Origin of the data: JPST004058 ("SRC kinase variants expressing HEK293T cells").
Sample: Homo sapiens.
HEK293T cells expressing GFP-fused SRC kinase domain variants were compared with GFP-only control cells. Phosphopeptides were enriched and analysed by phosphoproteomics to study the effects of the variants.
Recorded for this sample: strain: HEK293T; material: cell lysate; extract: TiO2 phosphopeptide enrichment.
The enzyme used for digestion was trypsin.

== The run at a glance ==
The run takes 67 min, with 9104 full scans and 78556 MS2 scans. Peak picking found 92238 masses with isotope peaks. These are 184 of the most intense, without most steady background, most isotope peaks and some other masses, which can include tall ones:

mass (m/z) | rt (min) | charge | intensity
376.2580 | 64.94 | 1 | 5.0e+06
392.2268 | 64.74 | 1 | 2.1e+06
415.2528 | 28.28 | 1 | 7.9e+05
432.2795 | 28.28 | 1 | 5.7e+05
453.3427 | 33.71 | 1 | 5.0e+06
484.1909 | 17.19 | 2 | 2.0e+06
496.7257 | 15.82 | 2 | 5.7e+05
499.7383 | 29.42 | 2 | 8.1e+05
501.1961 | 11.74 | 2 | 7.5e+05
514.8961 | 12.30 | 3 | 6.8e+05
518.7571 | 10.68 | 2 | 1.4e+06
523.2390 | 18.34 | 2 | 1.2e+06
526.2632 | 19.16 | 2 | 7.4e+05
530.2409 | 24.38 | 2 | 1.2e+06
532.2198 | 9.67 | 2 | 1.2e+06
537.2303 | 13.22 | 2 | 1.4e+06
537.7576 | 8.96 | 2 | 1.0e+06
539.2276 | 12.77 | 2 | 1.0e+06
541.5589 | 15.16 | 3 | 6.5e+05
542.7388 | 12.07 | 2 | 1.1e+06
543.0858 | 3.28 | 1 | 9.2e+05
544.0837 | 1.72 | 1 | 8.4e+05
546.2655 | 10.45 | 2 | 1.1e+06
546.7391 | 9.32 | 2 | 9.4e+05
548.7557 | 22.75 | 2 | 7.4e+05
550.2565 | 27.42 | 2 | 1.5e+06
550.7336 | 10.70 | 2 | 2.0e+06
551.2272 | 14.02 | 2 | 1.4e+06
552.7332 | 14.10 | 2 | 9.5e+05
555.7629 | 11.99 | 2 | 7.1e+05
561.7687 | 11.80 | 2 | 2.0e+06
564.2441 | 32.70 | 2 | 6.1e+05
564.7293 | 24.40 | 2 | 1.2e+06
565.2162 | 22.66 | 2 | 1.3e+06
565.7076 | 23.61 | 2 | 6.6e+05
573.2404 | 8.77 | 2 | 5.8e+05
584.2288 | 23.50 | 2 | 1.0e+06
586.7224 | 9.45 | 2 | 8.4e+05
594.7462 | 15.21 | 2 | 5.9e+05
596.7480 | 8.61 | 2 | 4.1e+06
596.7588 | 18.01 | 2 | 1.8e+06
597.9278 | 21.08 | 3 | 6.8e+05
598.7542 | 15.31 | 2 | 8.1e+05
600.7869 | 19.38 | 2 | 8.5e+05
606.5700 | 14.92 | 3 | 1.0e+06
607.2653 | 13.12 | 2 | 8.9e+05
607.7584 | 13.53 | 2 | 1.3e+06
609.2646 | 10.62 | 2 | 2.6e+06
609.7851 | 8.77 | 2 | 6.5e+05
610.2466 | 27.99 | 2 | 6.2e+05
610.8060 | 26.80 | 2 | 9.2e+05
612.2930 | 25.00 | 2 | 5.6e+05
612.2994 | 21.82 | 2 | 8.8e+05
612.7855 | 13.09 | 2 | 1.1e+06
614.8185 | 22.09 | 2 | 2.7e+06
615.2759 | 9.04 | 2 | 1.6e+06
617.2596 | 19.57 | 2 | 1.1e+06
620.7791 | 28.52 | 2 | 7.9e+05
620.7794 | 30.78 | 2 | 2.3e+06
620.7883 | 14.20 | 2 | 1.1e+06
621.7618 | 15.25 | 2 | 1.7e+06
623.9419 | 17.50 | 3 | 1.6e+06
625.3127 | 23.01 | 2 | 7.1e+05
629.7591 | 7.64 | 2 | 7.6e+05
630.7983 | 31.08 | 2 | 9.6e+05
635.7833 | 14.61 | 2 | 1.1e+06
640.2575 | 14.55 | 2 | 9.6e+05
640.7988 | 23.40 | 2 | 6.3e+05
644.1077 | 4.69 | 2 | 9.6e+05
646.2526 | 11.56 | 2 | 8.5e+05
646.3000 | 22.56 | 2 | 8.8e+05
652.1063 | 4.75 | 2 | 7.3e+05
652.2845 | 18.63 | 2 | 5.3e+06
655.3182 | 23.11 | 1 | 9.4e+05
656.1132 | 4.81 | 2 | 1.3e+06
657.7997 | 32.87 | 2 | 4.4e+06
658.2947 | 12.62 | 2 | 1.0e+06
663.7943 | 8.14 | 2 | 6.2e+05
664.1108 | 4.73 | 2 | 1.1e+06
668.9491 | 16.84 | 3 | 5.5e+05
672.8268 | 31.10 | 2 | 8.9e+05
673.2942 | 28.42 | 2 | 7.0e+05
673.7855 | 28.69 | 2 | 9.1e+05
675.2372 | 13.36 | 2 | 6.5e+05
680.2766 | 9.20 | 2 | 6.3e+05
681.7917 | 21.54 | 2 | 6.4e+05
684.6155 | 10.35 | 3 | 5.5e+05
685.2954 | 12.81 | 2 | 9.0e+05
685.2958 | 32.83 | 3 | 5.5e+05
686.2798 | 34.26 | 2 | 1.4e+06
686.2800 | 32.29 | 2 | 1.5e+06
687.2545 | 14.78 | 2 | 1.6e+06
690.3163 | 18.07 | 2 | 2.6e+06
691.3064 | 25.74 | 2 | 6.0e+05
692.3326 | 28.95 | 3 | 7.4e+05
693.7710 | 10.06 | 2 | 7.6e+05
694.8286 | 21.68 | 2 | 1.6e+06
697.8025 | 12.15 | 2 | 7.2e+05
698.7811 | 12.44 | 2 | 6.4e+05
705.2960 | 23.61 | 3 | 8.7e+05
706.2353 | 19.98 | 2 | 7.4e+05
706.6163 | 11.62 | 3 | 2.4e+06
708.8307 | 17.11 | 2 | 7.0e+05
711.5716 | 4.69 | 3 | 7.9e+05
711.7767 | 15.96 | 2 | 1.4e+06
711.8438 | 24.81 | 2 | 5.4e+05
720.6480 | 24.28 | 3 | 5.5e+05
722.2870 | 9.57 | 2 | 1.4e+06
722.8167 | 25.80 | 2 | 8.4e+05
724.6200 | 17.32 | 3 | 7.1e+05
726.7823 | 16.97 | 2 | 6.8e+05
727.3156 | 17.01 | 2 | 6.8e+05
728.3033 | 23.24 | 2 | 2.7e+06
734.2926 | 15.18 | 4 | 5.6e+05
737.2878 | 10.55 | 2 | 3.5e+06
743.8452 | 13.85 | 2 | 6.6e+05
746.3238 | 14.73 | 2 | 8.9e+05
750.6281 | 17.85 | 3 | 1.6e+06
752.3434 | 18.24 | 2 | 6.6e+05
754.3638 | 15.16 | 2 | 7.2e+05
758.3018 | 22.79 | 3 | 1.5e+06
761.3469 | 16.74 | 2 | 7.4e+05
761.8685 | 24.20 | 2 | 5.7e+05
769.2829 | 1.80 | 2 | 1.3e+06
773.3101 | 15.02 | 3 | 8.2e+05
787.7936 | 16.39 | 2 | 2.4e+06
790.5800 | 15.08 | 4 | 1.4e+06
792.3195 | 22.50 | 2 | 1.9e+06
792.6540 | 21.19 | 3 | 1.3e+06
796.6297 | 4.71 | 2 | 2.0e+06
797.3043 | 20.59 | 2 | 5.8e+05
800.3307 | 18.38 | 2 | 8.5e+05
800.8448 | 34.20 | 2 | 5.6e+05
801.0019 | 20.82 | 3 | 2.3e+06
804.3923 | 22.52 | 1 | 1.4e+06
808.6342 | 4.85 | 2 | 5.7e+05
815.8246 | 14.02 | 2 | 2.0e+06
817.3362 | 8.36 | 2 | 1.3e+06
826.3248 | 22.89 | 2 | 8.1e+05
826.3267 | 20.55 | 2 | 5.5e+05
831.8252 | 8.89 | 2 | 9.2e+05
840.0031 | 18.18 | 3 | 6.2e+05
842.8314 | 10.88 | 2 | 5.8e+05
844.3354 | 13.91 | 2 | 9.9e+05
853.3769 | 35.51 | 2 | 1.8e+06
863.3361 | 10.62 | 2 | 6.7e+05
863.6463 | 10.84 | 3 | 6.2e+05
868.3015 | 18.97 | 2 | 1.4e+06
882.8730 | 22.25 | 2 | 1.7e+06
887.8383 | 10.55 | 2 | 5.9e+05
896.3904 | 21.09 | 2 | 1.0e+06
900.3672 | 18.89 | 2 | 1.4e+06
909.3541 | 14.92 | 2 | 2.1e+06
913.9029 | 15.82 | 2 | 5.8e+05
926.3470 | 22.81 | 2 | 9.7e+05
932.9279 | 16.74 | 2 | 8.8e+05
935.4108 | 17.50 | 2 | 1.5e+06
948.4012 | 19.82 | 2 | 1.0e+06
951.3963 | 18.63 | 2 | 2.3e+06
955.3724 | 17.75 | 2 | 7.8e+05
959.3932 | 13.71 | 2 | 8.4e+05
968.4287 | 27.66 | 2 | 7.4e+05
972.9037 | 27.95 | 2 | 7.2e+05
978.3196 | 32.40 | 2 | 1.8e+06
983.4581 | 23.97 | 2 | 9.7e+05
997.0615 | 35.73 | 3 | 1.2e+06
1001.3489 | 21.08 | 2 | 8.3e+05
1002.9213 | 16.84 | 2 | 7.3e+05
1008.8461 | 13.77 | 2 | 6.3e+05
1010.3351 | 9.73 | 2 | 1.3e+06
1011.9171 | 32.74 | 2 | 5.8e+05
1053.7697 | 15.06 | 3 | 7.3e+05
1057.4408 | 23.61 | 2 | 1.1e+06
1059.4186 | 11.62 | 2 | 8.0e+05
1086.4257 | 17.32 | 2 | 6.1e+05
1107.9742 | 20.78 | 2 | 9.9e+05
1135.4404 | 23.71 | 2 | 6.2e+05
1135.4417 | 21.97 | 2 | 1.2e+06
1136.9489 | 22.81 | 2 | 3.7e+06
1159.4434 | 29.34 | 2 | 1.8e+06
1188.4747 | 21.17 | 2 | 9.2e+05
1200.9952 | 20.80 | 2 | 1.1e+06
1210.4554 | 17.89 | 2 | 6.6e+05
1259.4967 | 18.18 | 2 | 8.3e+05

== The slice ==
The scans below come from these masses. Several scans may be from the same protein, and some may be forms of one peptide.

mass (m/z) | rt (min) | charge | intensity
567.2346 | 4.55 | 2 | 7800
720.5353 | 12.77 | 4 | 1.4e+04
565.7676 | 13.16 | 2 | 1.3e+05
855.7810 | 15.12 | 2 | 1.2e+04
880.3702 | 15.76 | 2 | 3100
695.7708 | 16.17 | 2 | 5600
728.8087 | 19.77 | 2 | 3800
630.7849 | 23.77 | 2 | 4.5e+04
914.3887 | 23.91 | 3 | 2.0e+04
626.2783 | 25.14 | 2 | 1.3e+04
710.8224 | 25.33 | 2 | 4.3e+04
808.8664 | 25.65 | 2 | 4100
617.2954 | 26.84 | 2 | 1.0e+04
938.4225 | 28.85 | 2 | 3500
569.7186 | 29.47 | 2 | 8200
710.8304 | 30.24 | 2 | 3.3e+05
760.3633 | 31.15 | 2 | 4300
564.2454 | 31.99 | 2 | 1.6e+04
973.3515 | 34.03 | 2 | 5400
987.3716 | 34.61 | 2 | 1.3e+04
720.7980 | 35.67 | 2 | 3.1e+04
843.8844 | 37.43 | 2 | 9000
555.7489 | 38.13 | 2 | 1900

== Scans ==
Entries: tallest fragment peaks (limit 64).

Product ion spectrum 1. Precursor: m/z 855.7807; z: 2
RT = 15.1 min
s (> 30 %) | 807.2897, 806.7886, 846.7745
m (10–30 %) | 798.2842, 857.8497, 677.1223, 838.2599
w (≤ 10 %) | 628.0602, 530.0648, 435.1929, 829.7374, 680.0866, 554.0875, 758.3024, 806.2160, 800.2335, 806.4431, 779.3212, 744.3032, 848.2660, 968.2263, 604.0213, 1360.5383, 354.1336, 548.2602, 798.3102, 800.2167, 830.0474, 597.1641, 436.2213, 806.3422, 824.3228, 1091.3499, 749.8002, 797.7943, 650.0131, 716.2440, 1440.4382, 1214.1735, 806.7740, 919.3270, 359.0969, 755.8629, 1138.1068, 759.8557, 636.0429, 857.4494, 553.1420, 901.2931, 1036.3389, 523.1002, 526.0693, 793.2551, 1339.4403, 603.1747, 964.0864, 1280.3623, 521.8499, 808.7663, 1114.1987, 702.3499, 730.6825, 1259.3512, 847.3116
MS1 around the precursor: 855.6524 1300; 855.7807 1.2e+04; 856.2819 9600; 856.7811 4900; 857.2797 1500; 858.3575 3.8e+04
Matches:
#1 DHTVS[Phospho]GDEDY[Phospho]C[Carbamidomethyl]PR 55%
#2 DHT[Phospho]VSGDEDY[Phospho]C[Carbamidomethyl]PR 5%
From: Tyrosine-protein kinase BAZ1B (BAZ1B, Q9UIG0), if the peptide is right
Fragment ions (best match): b4-H2O+ (435.1929), prec-H3PO4++ (806.7886), prec-H2O++ (846.7745), y6-H2O+ (901.2931), b9+ (1036.3389), y8+ (1091.3499), y11-H2O+ (1440.4382)

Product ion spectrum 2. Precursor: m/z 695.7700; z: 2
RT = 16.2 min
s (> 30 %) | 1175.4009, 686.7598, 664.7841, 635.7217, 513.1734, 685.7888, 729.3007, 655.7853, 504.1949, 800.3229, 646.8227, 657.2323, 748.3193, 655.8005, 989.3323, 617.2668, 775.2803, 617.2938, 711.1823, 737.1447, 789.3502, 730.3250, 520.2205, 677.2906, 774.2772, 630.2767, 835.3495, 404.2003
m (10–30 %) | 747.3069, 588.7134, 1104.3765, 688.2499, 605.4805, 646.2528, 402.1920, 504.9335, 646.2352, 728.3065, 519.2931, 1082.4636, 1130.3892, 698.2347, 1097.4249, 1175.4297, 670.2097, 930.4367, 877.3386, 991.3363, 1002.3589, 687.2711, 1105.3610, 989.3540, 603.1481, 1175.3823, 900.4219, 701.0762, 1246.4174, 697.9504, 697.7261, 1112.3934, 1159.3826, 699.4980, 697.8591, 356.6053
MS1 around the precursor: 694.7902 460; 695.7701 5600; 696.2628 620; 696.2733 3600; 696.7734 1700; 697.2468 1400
Matches:
#1 SKADY[Phospho]ELY[Phospho]NK 99%
From: Ubiquitin carboxyl-terminal hydrolase 1 (USP1, O94782)
Fragment ions: b4+ (402.1920), y3+ (504.1949), y4+ (617.2668), prec-H2O++ (686.7598), y5-H2O+ (728.3065), b6+ (774.2772), y6+ (989.3323), y7+ (1104.3765), b8-H2O+ (1112.3934), b8+ (1130.3892), y8+ (1175.4009)

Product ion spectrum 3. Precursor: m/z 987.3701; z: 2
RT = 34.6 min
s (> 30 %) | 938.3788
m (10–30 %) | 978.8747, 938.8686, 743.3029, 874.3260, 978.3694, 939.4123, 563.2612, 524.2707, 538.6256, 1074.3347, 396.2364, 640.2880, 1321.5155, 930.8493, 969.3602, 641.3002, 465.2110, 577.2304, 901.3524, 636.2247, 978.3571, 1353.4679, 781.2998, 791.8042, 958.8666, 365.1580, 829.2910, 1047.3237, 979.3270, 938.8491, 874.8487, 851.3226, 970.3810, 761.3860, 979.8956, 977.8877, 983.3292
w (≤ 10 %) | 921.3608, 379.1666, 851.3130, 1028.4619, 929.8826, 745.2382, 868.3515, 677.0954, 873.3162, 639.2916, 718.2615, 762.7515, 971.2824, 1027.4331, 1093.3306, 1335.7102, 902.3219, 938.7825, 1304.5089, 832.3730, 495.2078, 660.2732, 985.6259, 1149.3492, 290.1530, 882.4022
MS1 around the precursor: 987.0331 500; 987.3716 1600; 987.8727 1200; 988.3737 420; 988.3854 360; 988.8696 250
Matches:
#1 GGGGYTC[Carbamidomethyl]QS[Phospho]GSGWDEFTK 50%
#2 GGGGYTC[Carbamidomethyl]QSGS[Phospho]GWDEFTK 50%
From: Desmoplakin (DSP, P15924)
Fragment ions (best match): y4+ (524.2707), y5+ (639.2916), b8+ (781.2998), y13++ (791.8042), y14++ (873.3162), y7+ (882.4022), y16-H2O++ (921.3608), prec-H3PO4++ (938.3788), y17++ (958.8666), prec-H2O++ (978.3694), prec-NH3++ (978.8747), b11-H2O+ (1074.3347), b12+ (1149.3492), y11-NH3+ (1304.5089), y11+ (1321.5155)

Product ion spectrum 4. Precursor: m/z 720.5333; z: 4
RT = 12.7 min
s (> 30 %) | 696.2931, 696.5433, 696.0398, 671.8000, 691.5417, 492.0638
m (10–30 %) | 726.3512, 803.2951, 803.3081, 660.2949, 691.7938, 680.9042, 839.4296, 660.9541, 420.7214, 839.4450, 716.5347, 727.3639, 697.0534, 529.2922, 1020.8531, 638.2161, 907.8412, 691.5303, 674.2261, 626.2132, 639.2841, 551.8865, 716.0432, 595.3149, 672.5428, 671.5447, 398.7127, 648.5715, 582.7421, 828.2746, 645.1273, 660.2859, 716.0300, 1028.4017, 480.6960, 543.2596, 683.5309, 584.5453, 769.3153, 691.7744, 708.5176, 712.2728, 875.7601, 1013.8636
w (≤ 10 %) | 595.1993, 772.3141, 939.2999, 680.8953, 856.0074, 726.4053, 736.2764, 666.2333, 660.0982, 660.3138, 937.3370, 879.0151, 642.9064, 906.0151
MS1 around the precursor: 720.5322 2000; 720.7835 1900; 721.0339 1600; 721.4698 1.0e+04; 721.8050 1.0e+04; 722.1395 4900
Matches:
#1 KSDGAC[Carbamidomethyl]DS[Phospho]PSSDKENSS[Phospho]QIAQDHQK 10%
#2 KSDGAC[Carbamidomethyl]DS[Phospho]PSSDKENS[Phospho]SQIAQDHQK 10%
#3 KSDGAC[Carbamidomethyl]DS[Phospho]PSS[Phospho]DKENSSQIAQDHQK 10%
#4 KSDGAC[Carbamidomethyl]DS[Phospho]PS[Phospho]SDKENSSQIAQDHQK 10%
From: Tyrosine-protein kinase BAZ1B (BAZ1B, Q9UIG0), if the peptide is right
Fragment ions (best match): b17+++ (638.2161), y17+++ (660.2859), b18+++ (680.9042), prec-H3PO4++++ (696.0398), prec-H3PO4++++ iso1 (696.2931), prec-H3PO4++++ iso2 (696.5433), prec-H2O++++ (716.0300), y6+ (726.3512), b8-H3PO4+ (803.2951), y7+ (839.4296), b17-H3PO4++ (907.8412), b18++ (1020.8531), b19-H3PO4++ (1028.4017)

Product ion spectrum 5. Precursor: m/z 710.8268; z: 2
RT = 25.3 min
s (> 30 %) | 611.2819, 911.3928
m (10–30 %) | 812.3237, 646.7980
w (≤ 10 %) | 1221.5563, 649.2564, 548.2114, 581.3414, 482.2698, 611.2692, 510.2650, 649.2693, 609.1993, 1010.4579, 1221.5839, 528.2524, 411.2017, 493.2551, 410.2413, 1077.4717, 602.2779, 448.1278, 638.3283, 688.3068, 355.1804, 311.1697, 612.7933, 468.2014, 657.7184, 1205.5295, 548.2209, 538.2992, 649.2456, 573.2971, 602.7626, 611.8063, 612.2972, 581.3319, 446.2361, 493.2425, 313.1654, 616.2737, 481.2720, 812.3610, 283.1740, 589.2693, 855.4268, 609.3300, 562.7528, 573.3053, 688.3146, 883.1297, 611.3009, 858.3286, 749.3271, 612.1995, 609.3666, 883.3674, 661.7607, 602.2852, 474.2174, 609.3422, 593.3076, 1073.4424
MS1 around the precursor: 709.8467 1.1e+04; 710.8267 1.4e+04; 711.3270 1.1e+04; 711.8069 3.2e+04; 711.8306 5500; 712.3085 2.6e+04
Matches:
#1 GAAPNVVYTY[Phospho]TGK 99%
From: Cleavage and polyadenylation specificity factor subunit 6 (CPSF6, Q16630)
Fragment ions: internal PNV (311.1697), internal PNVV (410.2413), b5+ (411.2017), a6+ (482.2698), b6-NH3+ (493.2425), b6+ (510.2650), y4+ (548.2114), y9++ (562.7528), internal PNVVY (573.3053), a7+ (581.3414), y10-H2O++ (602.2779), y10-NH3++ (602.7626), internal YTY[Phospho]T (609.1993), b7+ (609.3300), y10++ (611.2819), y11++ (646.7980), y5+ (649.2564), y6+ (812.3237), b9-H2O+ (855.4268), y7+ (911.3928), y8+ (1010.4579), y10+ (1221.5563)

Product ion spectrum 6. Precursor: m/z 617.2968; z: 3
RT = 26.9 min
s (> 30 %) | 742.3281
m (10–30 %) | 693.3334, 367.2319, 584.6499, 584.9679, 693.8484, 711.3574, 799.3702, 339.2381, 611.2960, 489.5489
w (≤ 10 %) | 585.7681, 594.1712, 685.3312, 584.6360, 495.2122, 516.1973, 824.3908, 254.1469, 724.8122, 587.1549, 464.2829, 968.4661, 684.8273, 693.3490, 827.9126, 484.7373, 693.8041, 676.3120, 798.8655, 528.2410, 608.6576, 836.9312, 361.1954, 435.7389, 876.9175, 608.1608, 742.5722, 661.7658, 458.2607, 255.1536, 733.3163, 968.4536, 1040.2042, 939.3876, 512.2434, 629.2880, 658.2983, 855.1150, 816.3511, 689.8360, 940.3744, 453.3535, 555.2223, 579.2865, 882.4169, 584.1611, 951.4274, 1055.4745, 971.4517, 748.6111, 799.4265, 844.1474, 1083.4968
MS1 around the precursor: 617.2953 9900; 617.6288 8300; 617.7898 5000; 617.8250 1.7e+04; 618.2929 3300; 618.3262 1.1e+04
Matches:
#1 PGVIPSESN[Deamidated]GLSRGS[Phospho]PSK 35%
From: Ubiquitin carboxyl-terminal hydrolase 1 (USP1, O94782), if the peptide is right
Fragment ions: b3+ (254.1469), a4+ (339.2381), b4+ (367.2319), y9-H3PO4++ (435.7389), b5+ (464.2829), y9++ (484.7373), internal PSESN[Deamidated] (516.1973), y5+ (555.2223), prec-H3PO4+++ (584.6360), y11++ (585.7681), prec-H2O+++ (611.2960), y14-H3PO4++ (693.3334), y13++ (693.8041), b15-H3PO4++ (711.3574), y14-H2O++ (733.3163), y14++ (742.3281), y15++ (798.8655), y16-H3PO4++ (799.4265), y17-H3PO4++ (827.9126), y17++ (876.9175), b9+ (882.4169), y9-NH3+ (951.4274), y9+ (968.4536), y10+ (1083.4968)

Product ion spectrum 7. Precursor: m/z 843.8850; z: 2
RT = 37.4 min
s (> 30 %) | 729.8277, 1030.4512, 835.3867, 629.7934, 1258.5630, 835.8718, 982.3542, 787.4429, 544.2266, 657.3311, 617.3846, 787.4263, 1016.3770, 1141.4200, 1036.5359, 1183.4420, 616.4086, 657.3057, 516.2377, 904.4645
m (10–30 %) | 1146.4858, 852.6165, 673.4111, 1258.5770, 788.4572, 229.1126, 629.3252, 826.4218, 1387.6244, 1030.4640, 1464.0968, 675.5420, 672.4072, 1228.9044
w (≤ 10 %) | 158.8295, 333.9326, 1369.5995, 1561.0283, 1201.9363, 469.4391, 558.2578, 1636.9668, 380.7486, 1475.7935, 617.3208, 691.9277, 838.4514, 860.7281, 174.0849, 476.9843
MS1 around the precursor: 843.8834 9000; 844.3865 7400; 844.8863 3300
Matches:
#1 DLAEDLY[Phospho]DGQVLQK 99%
From: Alpha-parvin (PARVA, Q9NVD7)
Fragment ions: b5+ (544.2266), y10++ (629.7934), b6+ (657.3057), y6+ (672.4072), y12++ (729.8277), y7+ (787.4263), prec-NH3++ (835.3867), y8+ (1030.4640), b10-NH3+ (1183.4420), y10+ (1258.5770), y11-H2O+ (1369.5995), y11+ (1387.6244)

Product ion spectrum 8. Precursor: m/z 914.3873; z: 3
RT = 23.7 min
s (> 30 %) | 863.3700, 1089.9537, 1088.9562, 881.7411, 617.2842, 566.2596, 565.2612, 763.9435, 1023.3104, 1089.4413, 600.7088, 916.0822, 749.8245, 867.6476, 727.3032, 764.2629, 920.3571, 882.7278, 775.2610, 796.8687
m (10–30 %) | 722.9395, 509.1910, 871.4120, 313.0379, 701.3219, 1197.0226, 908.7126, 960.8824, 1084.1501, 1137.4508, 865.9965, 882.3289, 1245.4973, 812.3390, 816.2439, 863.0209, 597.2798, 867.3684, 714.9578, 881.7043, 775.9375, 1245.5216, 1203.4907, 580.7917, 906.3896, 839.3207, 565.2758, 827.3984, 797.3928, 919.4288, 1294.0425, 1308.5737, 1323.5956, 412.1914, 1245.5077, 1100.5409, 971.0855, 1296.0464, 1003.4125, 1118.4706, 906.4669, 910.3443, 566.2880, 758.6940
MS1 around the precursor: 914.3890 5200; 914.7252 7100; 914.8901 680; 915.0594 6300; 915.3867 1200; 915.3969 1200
Matches:
#1 GPPPTDPY[Phospho]GRPPPYDRGDY[Phospho]GPPGR 35%
#2 GPPPTDPY[Phospho]GRPPPY[Phospho]DRGDYGPPGR 25%
From: Cleavage and polyadenylation specificity factor subunit 6 (CPSF6, Q16630), if the peptide is right
Fragment ions (best match): b6+ (565.2612), prec-H3PO4+++ (881.7411), prec-NH3+++ (908.7126), y18++ (1088.9562), b10+ (1118.4706), y19-H2O++ (1137.4508), y21++ (1245.5216), y22++ (1294.0425)

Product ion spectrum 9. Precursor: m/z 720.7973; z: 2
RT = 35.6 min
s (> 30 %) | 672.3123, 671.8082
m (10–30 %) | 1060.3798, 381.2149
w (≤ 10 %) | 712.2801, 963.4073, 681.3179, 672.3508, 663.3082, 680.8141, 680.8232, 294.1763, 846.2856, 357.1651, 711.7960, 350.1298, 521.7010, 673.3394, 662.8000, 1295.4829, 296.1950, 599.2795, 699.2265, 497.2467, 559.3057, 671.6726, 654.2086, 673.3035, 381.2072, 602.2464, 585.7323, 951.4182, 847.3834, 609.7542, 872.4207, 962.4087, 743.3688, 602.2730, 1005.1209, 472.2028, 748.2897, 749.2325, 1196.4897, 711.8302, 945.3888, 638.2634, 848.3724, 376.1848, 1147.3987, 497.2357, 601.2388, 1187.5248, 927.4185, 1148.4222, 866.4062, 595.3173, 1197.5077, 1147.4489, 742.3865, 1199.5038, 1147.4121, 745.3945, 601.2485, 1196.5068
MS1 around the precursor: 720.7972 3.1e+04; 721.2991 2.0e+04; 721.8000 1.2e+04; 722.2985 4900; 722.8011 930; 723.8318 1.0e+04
Matches:
#1 RMS[Phospho]DEFVDSFK 99%
From: Bcl2-associated agonist of cell death (BAD, Q92934)
Fragment ions: y2+ (294.1763), b3-H3PO4+ (357.1651), internal EFV (376.1848), y3+ (381.2149), b4-H3PO4+ (472.2028), y5+ (595.3173), b5-H3PO4+ (601.2388), prec-H3PO4++ (671.8082), prec-H3PO4++ iso1 (672.3123), b5+ (699.2265), prec-H2O++ (711.7960), prec-NH3++ (712.2801), y6+ (742.3865), b6+ (846.2856), b7-H3PO4+ (847.3834), b8-H3PO4+ (962.4087), b8+ (1060.3798), b9+ (1147.4121), b9+ iso1 (1148.4222), b10-H3PO4+ (1196.5068), b10-H3PO4+ iso1 (1197.5077)

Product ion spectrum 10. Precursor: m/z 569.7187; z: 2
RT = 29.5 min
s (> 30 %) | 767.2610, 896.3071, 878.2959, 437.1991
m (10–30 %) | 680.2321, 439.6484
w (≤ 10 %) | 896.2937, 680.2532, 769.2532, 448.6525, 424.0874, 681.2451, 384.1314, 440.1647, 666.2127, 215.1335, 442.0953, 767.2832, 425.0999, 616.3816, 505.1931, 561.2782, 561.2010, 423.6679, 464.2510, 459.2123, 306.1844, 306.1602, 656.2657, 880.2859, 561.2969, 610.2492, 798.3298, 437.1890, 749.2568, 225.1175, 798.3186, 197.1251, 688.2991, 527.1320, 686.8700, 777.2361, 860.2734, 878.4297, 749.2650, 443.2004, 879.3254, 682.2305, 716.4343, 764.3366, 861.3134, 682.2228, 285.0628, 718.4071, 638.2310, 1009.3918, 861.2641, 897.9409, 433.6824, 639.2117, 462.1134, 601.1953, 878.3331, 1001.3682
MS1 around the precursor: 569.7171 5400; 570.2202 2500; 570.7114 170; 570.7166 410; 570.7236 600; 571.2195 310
Matches:
#1 ELESY[Phospho]MMR 99%
From: Nesprin-2 (SYNE2, Q8WXH0)
Fragment ions: y2+ (306.1602), y5++ (384.1314), y3+ (437.1991), y6-H2O++ (439.6484), y6++ (448.6525), b4+ (459.2123), internal SY[Phospho]M (462.1134), y7++ (505.1931), prec-NH3++ (561.2010), y4+ (680.2321), y5-H2O+ (749.2568), y5+ (767.2610), y6-H2O+ (878.2959), y6+ (896.3071), y7+ (1009.3918)

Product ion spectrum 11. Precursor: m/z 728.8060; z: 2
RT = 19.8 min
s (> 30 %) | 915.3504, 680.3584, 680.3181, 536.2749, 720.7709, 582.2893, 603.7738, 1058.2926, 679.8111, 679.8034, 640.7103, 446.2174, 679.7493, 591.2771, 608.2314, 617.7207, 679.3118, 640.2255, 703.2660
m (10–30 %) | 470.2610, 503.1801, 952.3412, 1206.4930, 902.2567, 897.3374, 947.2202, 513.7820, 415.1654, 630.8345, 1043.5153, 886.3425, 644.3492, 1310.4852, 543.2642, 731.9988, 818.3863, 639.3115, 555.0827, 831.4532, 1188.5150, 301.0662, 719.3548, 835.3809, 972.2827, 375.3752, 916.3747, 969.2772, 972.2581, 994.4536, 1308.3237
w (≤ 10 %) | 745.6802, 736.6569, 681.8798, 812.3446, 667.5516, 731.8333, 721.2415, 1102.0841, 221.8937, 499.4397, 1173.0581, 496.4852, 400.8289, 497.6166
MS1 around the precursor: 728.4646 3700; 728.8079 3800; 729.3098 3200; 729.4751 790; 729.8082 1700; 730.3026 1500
Matches:
#1 SYYKPDS[Phospho]PEYK 50%
#2 SYYKPDSPEY[Phospho]K 45%
From: Protein polybromo-1 (PBRM1, Q86U86)
Fragment ions (best match): y4+ (536.2749), b5+ (639.3115), prec-H3PO4++ (679.8111), y5+ (703.2660), y7-H2O+ (897.3374), y7+ (915.3504), y9-H2O+ (1188.5150), y9+ (1206.4930), b10+ (1310.4852)

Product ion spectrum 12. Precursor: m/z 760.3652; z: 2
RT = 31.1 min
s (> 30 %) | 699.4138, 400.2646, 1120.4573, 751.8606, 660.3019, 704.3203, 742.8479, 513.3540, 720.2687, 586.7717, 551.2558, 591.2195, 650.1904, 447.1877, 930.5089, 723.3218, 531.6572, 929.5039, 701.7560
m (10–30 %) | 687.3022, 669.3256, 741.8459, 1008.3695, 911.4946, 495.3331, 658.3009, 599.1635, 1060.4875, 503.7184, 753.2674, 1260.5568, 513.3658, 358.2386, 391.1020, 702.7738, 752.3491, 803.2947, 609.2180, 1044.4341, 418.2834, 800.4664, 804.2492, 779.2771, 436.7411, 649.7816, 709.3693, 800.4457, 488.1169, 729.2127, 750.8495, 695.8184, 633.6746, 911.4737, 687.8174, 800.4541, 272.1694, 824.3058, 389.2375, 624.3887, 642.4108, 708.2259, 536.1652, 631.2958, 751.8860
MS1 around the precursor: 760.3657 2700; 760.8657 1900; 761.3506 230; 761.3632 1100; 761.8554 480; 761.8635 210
Matches:
#1 LSFY[Phospho]ETGEIPRK 99%
From: Nucleolar protein 56 (NOP56, O00567)
Fragment ions: y3+ (400.2646), y4+ (513.3540), y9++ (586.7717), b4+ (591.2195), y5-H2O+ (624.3887), y10++ (660.3019), b11++ (687.3022), y6+ (699.4138), b5+ (720.2687), prec-NH3++ (751.8606), y7+ (800.4664), b6-H2O+ (803.2947), y8-H2O+ (911.4946), y8+ (929.5039), b9+ (1120.4573)

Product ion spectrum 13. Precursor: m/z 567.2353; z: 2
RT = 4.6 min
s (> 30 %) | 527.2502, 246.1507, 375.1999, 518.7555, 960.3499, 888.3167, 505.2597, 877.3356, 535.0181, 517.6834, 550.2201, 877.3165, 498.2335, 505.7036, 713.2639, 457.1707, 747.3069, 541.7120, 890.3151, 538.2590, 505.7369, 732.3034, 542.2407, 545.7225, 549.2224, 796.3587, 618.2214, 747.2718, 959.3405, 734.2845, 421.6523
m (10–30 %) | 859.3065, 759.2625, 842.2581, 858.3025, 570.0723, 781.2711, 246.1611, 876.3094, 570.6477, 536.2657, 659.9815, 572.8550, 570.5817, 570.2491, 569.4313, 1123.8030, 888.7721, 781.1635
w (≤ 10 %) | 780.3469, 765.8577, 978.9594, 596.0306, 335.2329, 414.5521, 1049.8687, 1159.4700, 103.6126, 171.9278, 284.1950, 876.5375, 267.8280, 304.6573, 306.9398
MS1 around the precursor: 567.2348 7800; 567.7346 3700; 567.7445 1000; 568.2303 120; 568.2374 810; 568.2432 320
Matches:
#1 TREEY[Phospho]EAR 99%
From: Tyrosine-protein kinase BAZ1B (BAZ1B, Q9UIG0)
Fragment ions: y3+ (375.1999), b4-H2O+ (498.2335), y4+ (618.2214), y5+ (747.2718), b5+ (759.2625), y6-H2O+ (858.3025), y6+ (876.3094), b6+ (888.3167), b7+ (959.3405)

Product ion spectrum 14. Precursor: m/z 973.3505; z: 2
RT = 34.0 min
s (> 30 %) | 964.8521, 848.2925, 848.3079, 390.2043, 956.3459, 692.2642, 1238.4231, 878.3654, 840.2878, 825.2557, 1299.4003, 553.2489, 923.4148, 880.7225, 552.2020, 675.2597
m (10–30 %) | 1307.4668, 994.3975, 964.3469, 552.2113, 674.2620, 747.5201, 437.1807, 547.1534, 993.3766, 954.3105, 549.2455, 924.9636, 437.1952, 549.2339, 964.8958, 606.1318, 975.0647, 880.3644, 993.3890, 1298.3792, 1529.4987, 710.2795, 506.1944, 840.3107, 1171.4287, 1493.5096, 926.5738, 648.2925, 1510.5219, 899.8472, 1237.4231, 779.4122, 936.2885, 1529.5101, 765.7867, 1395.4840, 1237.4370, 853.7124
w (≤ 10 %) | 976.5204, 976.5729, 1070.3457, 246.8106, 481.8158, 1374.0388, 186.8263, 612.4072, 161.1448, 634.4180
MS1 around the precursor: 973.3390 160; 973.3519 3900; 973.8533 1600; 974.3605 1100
Matches:
#1 SYWDSAY[Phospho]DDDVMENR 98%
From: Sorting nexin-17 (SNX17, Q15036)
Fragment ions: b3+ (437.1807), y4+ (549.2455), b4+ (552.2113), b6-H2O+ (692.2642), b6+ (710.2795), y13++ (848.3079), y7+ (878.3654), prec-H2O++ (964.3469), prec-NH3++ (964.8521), y8+ (993.3890), b10+ (1298.3792), y10+ (1307.4668)

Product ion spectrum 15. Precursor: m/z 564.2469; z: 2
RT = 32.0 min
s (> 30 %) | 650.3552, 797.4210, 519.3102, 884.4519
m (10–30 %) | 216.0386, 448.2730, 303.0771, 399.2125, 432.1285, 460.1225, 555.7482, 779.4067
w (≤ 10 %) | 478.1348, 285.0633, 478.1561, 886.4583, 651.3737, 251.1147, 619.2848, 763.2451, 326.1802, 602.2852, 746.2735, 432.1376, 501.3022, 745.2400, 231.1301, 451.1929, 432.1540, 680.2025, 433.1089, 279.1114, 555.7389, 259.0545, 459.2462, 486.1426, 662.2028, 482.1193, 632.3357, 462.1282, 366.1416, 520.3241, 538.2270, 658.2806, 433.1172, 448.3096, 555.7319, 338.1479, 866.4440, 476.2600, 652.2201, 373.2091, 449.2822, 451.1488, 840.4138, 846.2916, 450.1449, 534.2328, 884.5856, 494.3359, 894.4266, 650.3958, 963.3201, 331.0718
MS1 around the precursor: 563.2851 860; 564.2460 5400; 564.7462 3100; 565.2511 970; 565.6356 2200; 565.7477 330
Matches:
#1 Y[Phospho]SFMATVTK 99%
From: S-adenosylhomocysteine hydrolase-like protein 1 (AHCYL1, O43865)
Fragment ions: a1+ (216.0386), y2-NH3+ (231.1301), a2+ (303.0771), b2+ (331.0718), internal ATVT (373.2091), y7++ (399.2125), y4+ (448.2730), a3+ (450.1449), b3-H2O+ (460.1225), b3+ (478.1348), y5-H2O+ (501.3022), y5+ (519.3102), prec-NH3++ (555.7319), y6-H2O+ (632.3357), y6+ (650.3552), a5+ (652.2201), b5-H2O+ (662.2028), b5+ (680.2025), b6-H2O+ (763.2451), y7-H2O+ (779.4067), y7+ (797.4210), y8-H2O+ (866.4440), y8+ (884.4519)

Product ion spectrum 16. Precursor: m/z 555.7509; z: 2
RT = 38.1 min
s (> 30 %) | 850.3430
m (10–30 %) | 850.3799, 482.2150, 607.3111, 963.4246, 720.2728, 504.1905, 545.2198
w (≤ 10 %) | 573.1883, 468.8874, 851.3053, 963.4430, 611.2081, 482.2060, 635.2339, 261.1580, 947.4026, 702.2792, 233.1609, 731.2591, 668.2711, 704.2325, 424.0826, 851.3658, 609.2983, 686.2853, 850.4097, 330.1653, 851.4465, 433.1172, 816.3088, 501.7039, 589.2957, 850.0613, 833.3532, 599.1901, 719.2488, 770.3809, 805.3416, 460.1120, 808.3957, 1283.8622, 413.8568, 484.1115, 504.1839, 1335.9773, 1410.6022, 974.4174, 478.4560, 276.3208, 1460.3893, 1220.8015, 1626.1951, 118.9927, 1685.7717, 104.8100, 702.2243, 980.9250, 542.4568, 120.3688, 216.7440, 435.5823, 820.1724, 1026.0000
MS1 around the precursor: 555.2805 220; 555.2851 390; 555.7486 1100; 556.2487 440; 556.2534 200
Matches:
#1 FLY[Phospho]SELMK 99%
From: Double-stranded RNA-specific adenosine deaminase (ADAR, P55265)
Fragment ions: a2+ (233.1609), b2+ (261.1580), internal SEL (330.1653), internal Y[Phospho]SE (460.1120), y7++ (482.2150), b3+ (504.1905), y5-H2O+ (589.2957), y5+ (607.3111), b5+ (720.2728), b6+ (833.3532), y6+ (850.3430), y7+ (963.4246)

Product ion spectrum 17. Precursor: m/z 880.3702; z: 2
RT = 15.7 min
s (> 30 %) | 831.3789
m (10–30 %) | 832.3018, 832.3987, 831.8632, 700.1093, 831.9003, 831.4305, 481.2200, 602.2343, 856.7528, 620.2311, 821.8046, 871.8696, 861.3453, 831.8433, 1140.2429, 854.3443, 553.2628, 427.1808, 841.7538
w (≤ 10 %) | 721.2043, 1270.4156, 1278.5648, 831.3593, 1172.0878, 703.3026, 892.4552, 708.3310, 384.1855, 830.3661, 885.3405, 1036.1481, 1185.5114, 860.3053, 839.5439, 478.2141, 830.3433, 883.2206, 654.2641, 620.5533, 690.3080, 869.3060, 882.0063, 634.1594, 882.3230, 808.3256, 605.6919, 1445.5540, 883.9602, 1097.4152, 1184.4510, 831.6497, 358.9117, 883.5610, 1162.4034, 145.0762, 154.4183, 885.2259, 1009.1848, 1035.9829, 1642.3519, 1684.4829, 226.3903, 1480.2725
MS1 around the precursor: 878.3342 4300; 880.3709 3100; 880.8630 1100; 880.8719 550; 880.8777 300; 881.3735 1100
Matches:
#1 S[Phospho]QVSEEEGKEVESDK 35%
#2 SQVS[Phospho]EEEGKEVESDK 25%
From: Protein 4.1 (EPB41, P11171), if the peptide is right
Fragment ions (best match): b4-H3PO4+ (384.1855), y4+ (478.2141), prec-H3PO4++ (831.3789), b7+ (869.3060), prec-NH3++ (871.8696), y11+ (1278.5648)

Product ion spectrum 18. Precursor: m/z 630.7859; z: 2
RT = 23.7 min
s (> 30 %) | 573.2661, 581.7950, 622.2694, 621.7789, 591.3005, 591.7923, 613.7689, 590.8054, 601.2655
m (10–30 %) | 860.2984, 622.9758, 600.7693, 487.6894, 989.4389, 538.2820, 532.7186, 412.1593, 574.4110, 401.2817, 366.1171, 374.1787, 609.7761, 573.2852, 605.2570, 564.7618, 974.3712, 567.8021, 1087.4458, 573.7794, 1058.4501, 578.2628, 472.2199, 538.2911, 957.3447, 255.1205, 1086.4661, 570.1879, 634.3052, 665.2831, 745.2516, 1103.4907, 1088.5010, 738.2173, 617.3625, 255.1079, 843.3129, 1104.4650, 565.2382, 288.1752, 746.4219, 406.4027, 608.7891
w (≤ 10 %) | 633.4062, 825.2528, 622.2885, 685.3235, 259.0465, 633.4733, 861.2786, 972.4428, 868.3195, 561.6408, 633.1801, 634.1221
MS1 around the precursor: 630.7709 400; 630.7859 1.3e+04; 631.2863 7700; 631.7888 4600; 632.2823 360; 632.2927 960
Matches:
#1 DREY[Phospho]TDIIR 90%
From: Ubiquitin-conjugating enzyme E2 R1 (CDC34, P49427)
Fragment ions: b2-NH3+ (255.1079), y3+ (401.2817), y8-NH3++ (564.7618), y8++ (573.2661), prec-H3PO4++ (581.7950), y5+ (617.3625), prec-H2O++ (621.7789), prec-NH3++ (622.2694), b5+ (745.2516), b6+ (860.2984), y7+ (989.4389), a8+ (1058.4501), b8+ (1086.4661)

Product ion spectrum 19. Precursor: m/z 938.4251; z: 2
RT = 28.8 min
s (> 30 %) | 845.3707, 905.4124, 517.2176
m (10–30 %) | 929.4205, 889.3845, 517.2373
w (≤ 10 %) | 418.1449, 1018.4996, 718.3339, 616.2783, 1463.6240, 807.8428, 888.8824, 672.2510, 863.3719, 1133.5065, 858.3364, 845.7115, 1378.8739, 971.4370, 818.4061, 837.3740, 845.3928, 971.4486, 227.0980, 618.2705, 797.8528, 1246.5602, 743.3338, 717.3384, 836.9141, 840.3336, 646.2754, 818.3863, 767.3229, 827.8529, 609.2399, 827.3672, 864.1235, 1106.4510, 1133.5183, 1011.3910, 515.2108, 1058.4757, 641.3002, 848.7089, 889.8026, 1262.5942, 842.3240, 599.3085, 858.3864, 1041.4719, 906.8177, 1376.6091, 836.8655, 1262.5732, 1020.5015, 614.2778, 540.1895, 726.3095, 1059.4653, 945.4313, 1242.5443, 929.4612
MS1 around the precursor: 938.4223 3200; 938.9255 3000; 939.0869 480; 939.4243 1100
Matches:
#1 VSPESNEDISTTVVY[Phospho]R 99%
From: Isoform 3 of Glutaminase kidney isoform, mitochondrial (GLS, O94925-3)
Fragment ions: y2+ (418.1449), y3+ (517.2176), b6+ (614.2778), y4+ (616.2783), internal PESNED (672.2510), y5+ (717.3384), b7+ (743.3338), y6+ (818.3863), y14-NH3++ (836.8655), y14-NH3++ iso1 (837.3740), b8-H2O+ (840.3336), y14++ (845.3707), b8+ (858.3364), y15++ (888.8824), y7+ (905.4124), prec-H2O++ (929.4205), b9+ (971.4370), y8+ (1018.4996), b10+ (1058.4757), y9+ (1133.5183), b12-H2O+ (1242.5443), y10+ (1262.5732), y11+ (1376.6091), y12+ (1463.6240)

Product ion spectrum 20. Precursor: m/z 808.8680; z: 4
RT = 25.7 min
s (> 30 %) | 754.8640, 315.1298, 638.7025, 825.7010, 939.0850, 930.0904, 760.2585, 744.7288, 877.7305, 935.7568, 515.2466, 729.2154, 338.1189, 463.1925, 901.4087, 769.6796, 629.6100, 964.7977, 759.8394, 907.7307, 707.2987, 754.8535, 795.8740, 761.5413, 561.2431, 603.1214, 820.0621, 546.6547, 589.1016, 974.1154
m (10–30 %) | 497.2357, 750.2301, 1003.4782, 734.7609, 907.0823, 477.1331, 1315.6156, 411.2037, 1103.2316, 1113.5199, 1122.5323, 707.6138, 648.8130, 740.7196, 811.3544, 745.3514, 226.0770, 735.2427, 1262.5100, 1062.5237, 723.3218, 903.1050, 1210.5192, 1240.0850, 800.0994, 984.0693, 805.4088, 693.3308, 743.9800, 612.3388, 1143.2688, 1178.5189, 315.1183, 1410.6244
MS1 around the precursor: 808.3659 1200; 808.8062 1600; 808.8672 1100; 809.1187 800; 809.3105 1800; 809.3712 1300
Matches:
#1 ENALS[Phospho]SGTLQEEQRTPPPGQDTQQFHEK 15%
#2 ENALSSGTLQEEQRT[Phospho]PPPGQDTQQFHEK 15%
#3 ENALSS[Phospho]GTLQEEQRTPPPGQDTQQFHEK 15%
#4 ENALSSGT[Phospho]LQEEQRTPPPGQDTQQFHEK 10%
From: A-kinase anchor protein 13 (AKAP13, Q12802), if the peptide is right
Fragment ions (best match): b3+ (315.1298), b5-H3PO4+ (497.2357), y11-H2O++ (648.8130), y13++ (754.8640), y24+++ (935.7568), y17-NH3++ (1003.4782), b11+ (1210.5192), b25++ (1410.6244)

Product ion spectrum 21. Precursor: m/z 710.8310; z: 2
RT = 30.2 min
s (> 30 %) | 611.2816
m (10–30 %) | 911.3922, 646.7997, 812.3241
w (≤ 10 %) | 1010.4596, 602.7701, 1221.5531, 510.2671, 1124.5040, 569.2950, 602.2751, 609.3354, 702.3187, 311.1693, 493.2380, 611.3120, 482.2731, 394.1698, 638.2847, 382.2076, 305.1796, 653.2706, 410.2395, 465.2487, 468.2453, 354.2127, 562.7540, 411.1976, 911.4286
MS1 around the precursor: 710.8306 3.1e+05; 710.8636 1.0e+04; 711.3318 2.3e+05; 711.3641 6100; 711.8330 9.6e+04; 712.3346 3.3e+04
Same precursor as scan 5, but 5 min later. A modification may sit on another residue here, which would move the fragments between the two sites. The peaks in common include that scan's b7+, y6+, y7+, y8+, y9++, y10+, y10++ and y11++.
Matches:
#1 GAAPNVVY[Phospho]TYTGK 99%
From: Cleavage and polyadenylation specificity factor subunit 6 (CPSF6, Q16630)
Fragment ions: y3+ (305.1796), internal PNV (311.1693), internal APNV (382.2076), b5-NH3+ (394.1698), internal PNVV (410.2395), b5+ (411.1976), y4+ (468.2453), a6+ (482.2731), b6-NH3+ (493.2380), b6+ (510.2671), y9++ (562.7540), y5+ (569.2950), y10-H2O++ (602.2751), y10-NH3++ (602.7701), b7+ (609.3354), y10++ (611.2816), y11-NH3++ (638.2847), y11++ (646.7997), internal PNVVY[Phospho] (653.2706), prec-NH3++ (702.3187), y6+ (812.3241), y7+ (911.3922), y8+ (1010.4596), y9+ (1124.5040), y10+ (1221.5531)

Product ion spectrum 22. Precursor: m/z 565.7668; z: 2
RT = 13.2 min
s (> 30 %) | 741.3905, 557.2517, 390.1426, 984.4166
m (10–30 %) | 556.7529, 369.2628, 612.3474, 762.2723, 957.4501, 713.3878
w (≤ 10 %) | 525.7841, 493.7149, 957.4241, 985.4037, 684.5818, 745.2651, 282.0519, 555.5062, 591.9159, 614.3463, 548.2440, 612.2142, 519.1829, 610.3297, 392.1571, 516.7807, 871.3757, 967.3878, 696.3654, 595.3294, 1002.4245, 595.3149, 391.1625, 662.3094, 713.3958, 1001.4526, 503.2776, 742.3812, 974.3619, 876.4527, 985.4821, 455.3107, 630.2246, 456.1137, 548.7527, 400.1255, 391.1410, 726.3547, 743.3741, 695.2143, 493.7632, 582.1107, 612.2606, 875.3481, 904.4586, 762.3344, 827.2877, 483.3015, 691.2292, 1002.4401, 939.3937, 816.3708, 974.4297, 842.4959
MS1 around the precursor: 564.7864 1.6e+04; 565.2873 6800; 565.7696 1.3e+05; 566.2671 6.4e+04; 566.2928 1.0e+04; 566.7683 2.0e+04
Matches:
#1 RVINEEY[Phospho]K 99%
From: Histone-binding protein RBBP4 (RBBP4, Q09028) (or a close relative)
Fragment ions: b3+ (369.2628), y2+ (390.1426), a4+ (455.3107), b4+ (483.3015), prec-H3PO4++ (516.7807), y3+ (519.1829), prec-H2O++ (556.7529), prec-NH3++ (557.2517), b5-NH3+ (595.3149), b5+ (612.3474), y4-H2O+ (630.2246), a6+ (713.3958), b6+ (741.3905), y5+ (762.2723), y6+ (875.3481), b7-NH3+ (967.3878), y7+ (974.4297), b7+ (984.4166)

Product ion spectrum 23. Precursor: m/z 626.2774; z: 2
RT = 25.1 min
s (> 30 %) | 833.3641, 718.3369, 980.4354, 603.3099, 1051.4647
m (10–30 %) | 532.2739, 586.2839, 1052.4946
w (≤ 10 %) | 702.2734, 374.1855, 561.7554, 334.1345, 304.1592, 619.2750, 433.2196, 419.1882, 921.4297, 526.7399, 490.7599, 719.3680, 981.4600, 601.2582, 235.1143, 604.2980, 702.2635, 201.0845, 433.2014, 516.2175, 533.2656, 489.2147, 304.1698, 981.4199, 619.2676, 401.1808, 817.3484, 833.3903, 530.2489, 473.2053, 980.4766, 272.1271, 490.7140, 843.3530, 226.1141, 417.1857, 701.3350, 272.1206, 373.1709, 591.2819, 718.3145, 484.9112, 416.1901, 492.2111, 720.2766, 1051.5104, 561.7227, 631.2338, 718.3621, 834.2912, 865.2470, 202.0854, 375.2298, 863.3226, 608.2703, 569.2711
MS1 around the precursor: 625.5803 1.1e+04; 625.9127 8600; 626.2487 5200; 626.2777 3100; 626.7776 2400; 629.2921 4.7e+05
Matches:
#1 EAAFDDAVEER 99%
From: Histone-binding protein RBBP4 (RBBP4, Q09028)
Fragment ions: b2+ (201.0845), b3+ (272.1271), y2+ (304.1592), b4-H2O+ (401.1808), y7++ (417.1857), b4+ (419.1882), y3+ (433.2014), y8++ (490.7140), b5-H2O+ (516.2175), y4+ (532.2739), y10++ (561.7554), y5-NH3+ (586.2839), y5+ (603.3099), b6-H2O+ (631.2338), b7-H2O+ (702.2734), y6+ (718.3369), b7+ (720.2766), y7+ (833.3641), y8+ (980.4354), y9+ (1051.4647)

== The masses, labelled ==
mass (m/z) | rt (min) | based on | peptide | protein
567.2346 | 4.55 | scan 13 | TREEY[Phospho]EAR | BAZ1B
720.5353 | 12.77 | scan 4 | KSDGAC[Carbamidomethyl]DS[Phospho]PSSDKENSS[Phospho]QIAQDHQK (only a guess) | BAZ1B, if the peptide is right
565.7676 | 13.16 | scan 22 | RVINEEY[Phospho]K | RBBP4 (or a close relative)
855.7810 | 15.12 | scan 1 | DHTVS[Phospho]GDEDY[Phospho]C[Carbamidomethyl]PR (uncertain) | BAZ1B, if the peptide is right
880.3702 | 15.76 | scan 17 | S[Phospho]QVSEEEGKEVESDK (only a guess) | EPB41, if the peptide is right
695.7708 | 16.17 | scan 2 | SKADY[Phospho]ELY[Phospho]NK | USP1
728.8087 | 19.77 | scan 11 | SYYKPDS[Phospho]PEYK (site uncertain) | PBRM1
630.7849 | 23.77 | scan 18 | DREY[Phospho]TDIIR | CDC34
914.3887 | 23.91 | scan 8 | GPPPTDPY[Phospho]GRPPPYDRGDY[Phospho]GPPGR (only a guess) | CPSF6, if the peptide is right
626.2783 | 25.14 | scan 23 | EAAFDDAVEER | RBBP4
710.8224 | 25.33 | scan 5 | GAAPNVVYTY[Phospho]TGK | CPSF6
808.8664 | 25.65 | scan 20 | ENALS[Phospho]SGTLQEEQRTPPPGQDTQQFHEK (only a guess) | AKAP13, if the peptide is right
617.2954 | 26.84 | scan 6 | PGVIPSESN[Deamidated]GLSRGS[Phospho]PSK (only a guess) | USP1, if the peptide is right
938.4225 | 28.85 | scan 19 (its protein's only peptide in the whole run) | VSPESNEDISTTVVY[Phospho]R | GLS (rests on one peptide)
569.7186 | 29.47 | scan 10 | ELESY[Phospho]MMR | SYNE2
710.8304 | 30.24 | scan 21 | GAAPNVVY[Phospho]TYTGK | CPSF6
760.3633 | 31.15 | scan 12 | LSFY[Phospho]ETGEIPRK | NOP56
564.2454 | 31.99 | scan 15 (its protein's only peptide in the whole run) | Y[Phospho]SFMATVTK | AHCYL1 (rests on one peptide)
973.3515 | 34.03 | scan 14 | SYWDSAY[Phospho]DDDVMENR | SNX17
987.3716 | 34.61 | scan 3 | GGGGYTC[Carbamidomethyl]QS[Phospho]GSGWDEFTK (site uncertain) | DSP
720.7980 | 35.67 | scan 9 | RMS[Phospho]DEFVDSFK | BAD
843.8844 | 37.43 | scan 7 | DLAEDLY[Phospho]DGQVLQK | PARVA
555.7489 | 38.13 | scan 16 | FLY[Phospho]SELMK | ADAR

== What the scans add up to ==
- Scans 22 and 23: 2 peptides of Histone-binding protein RBBP4 (RBBP4, Q09028). These scans cover residues 5-22 of its 425 residues. 1 of the peptides could also come from a close relative.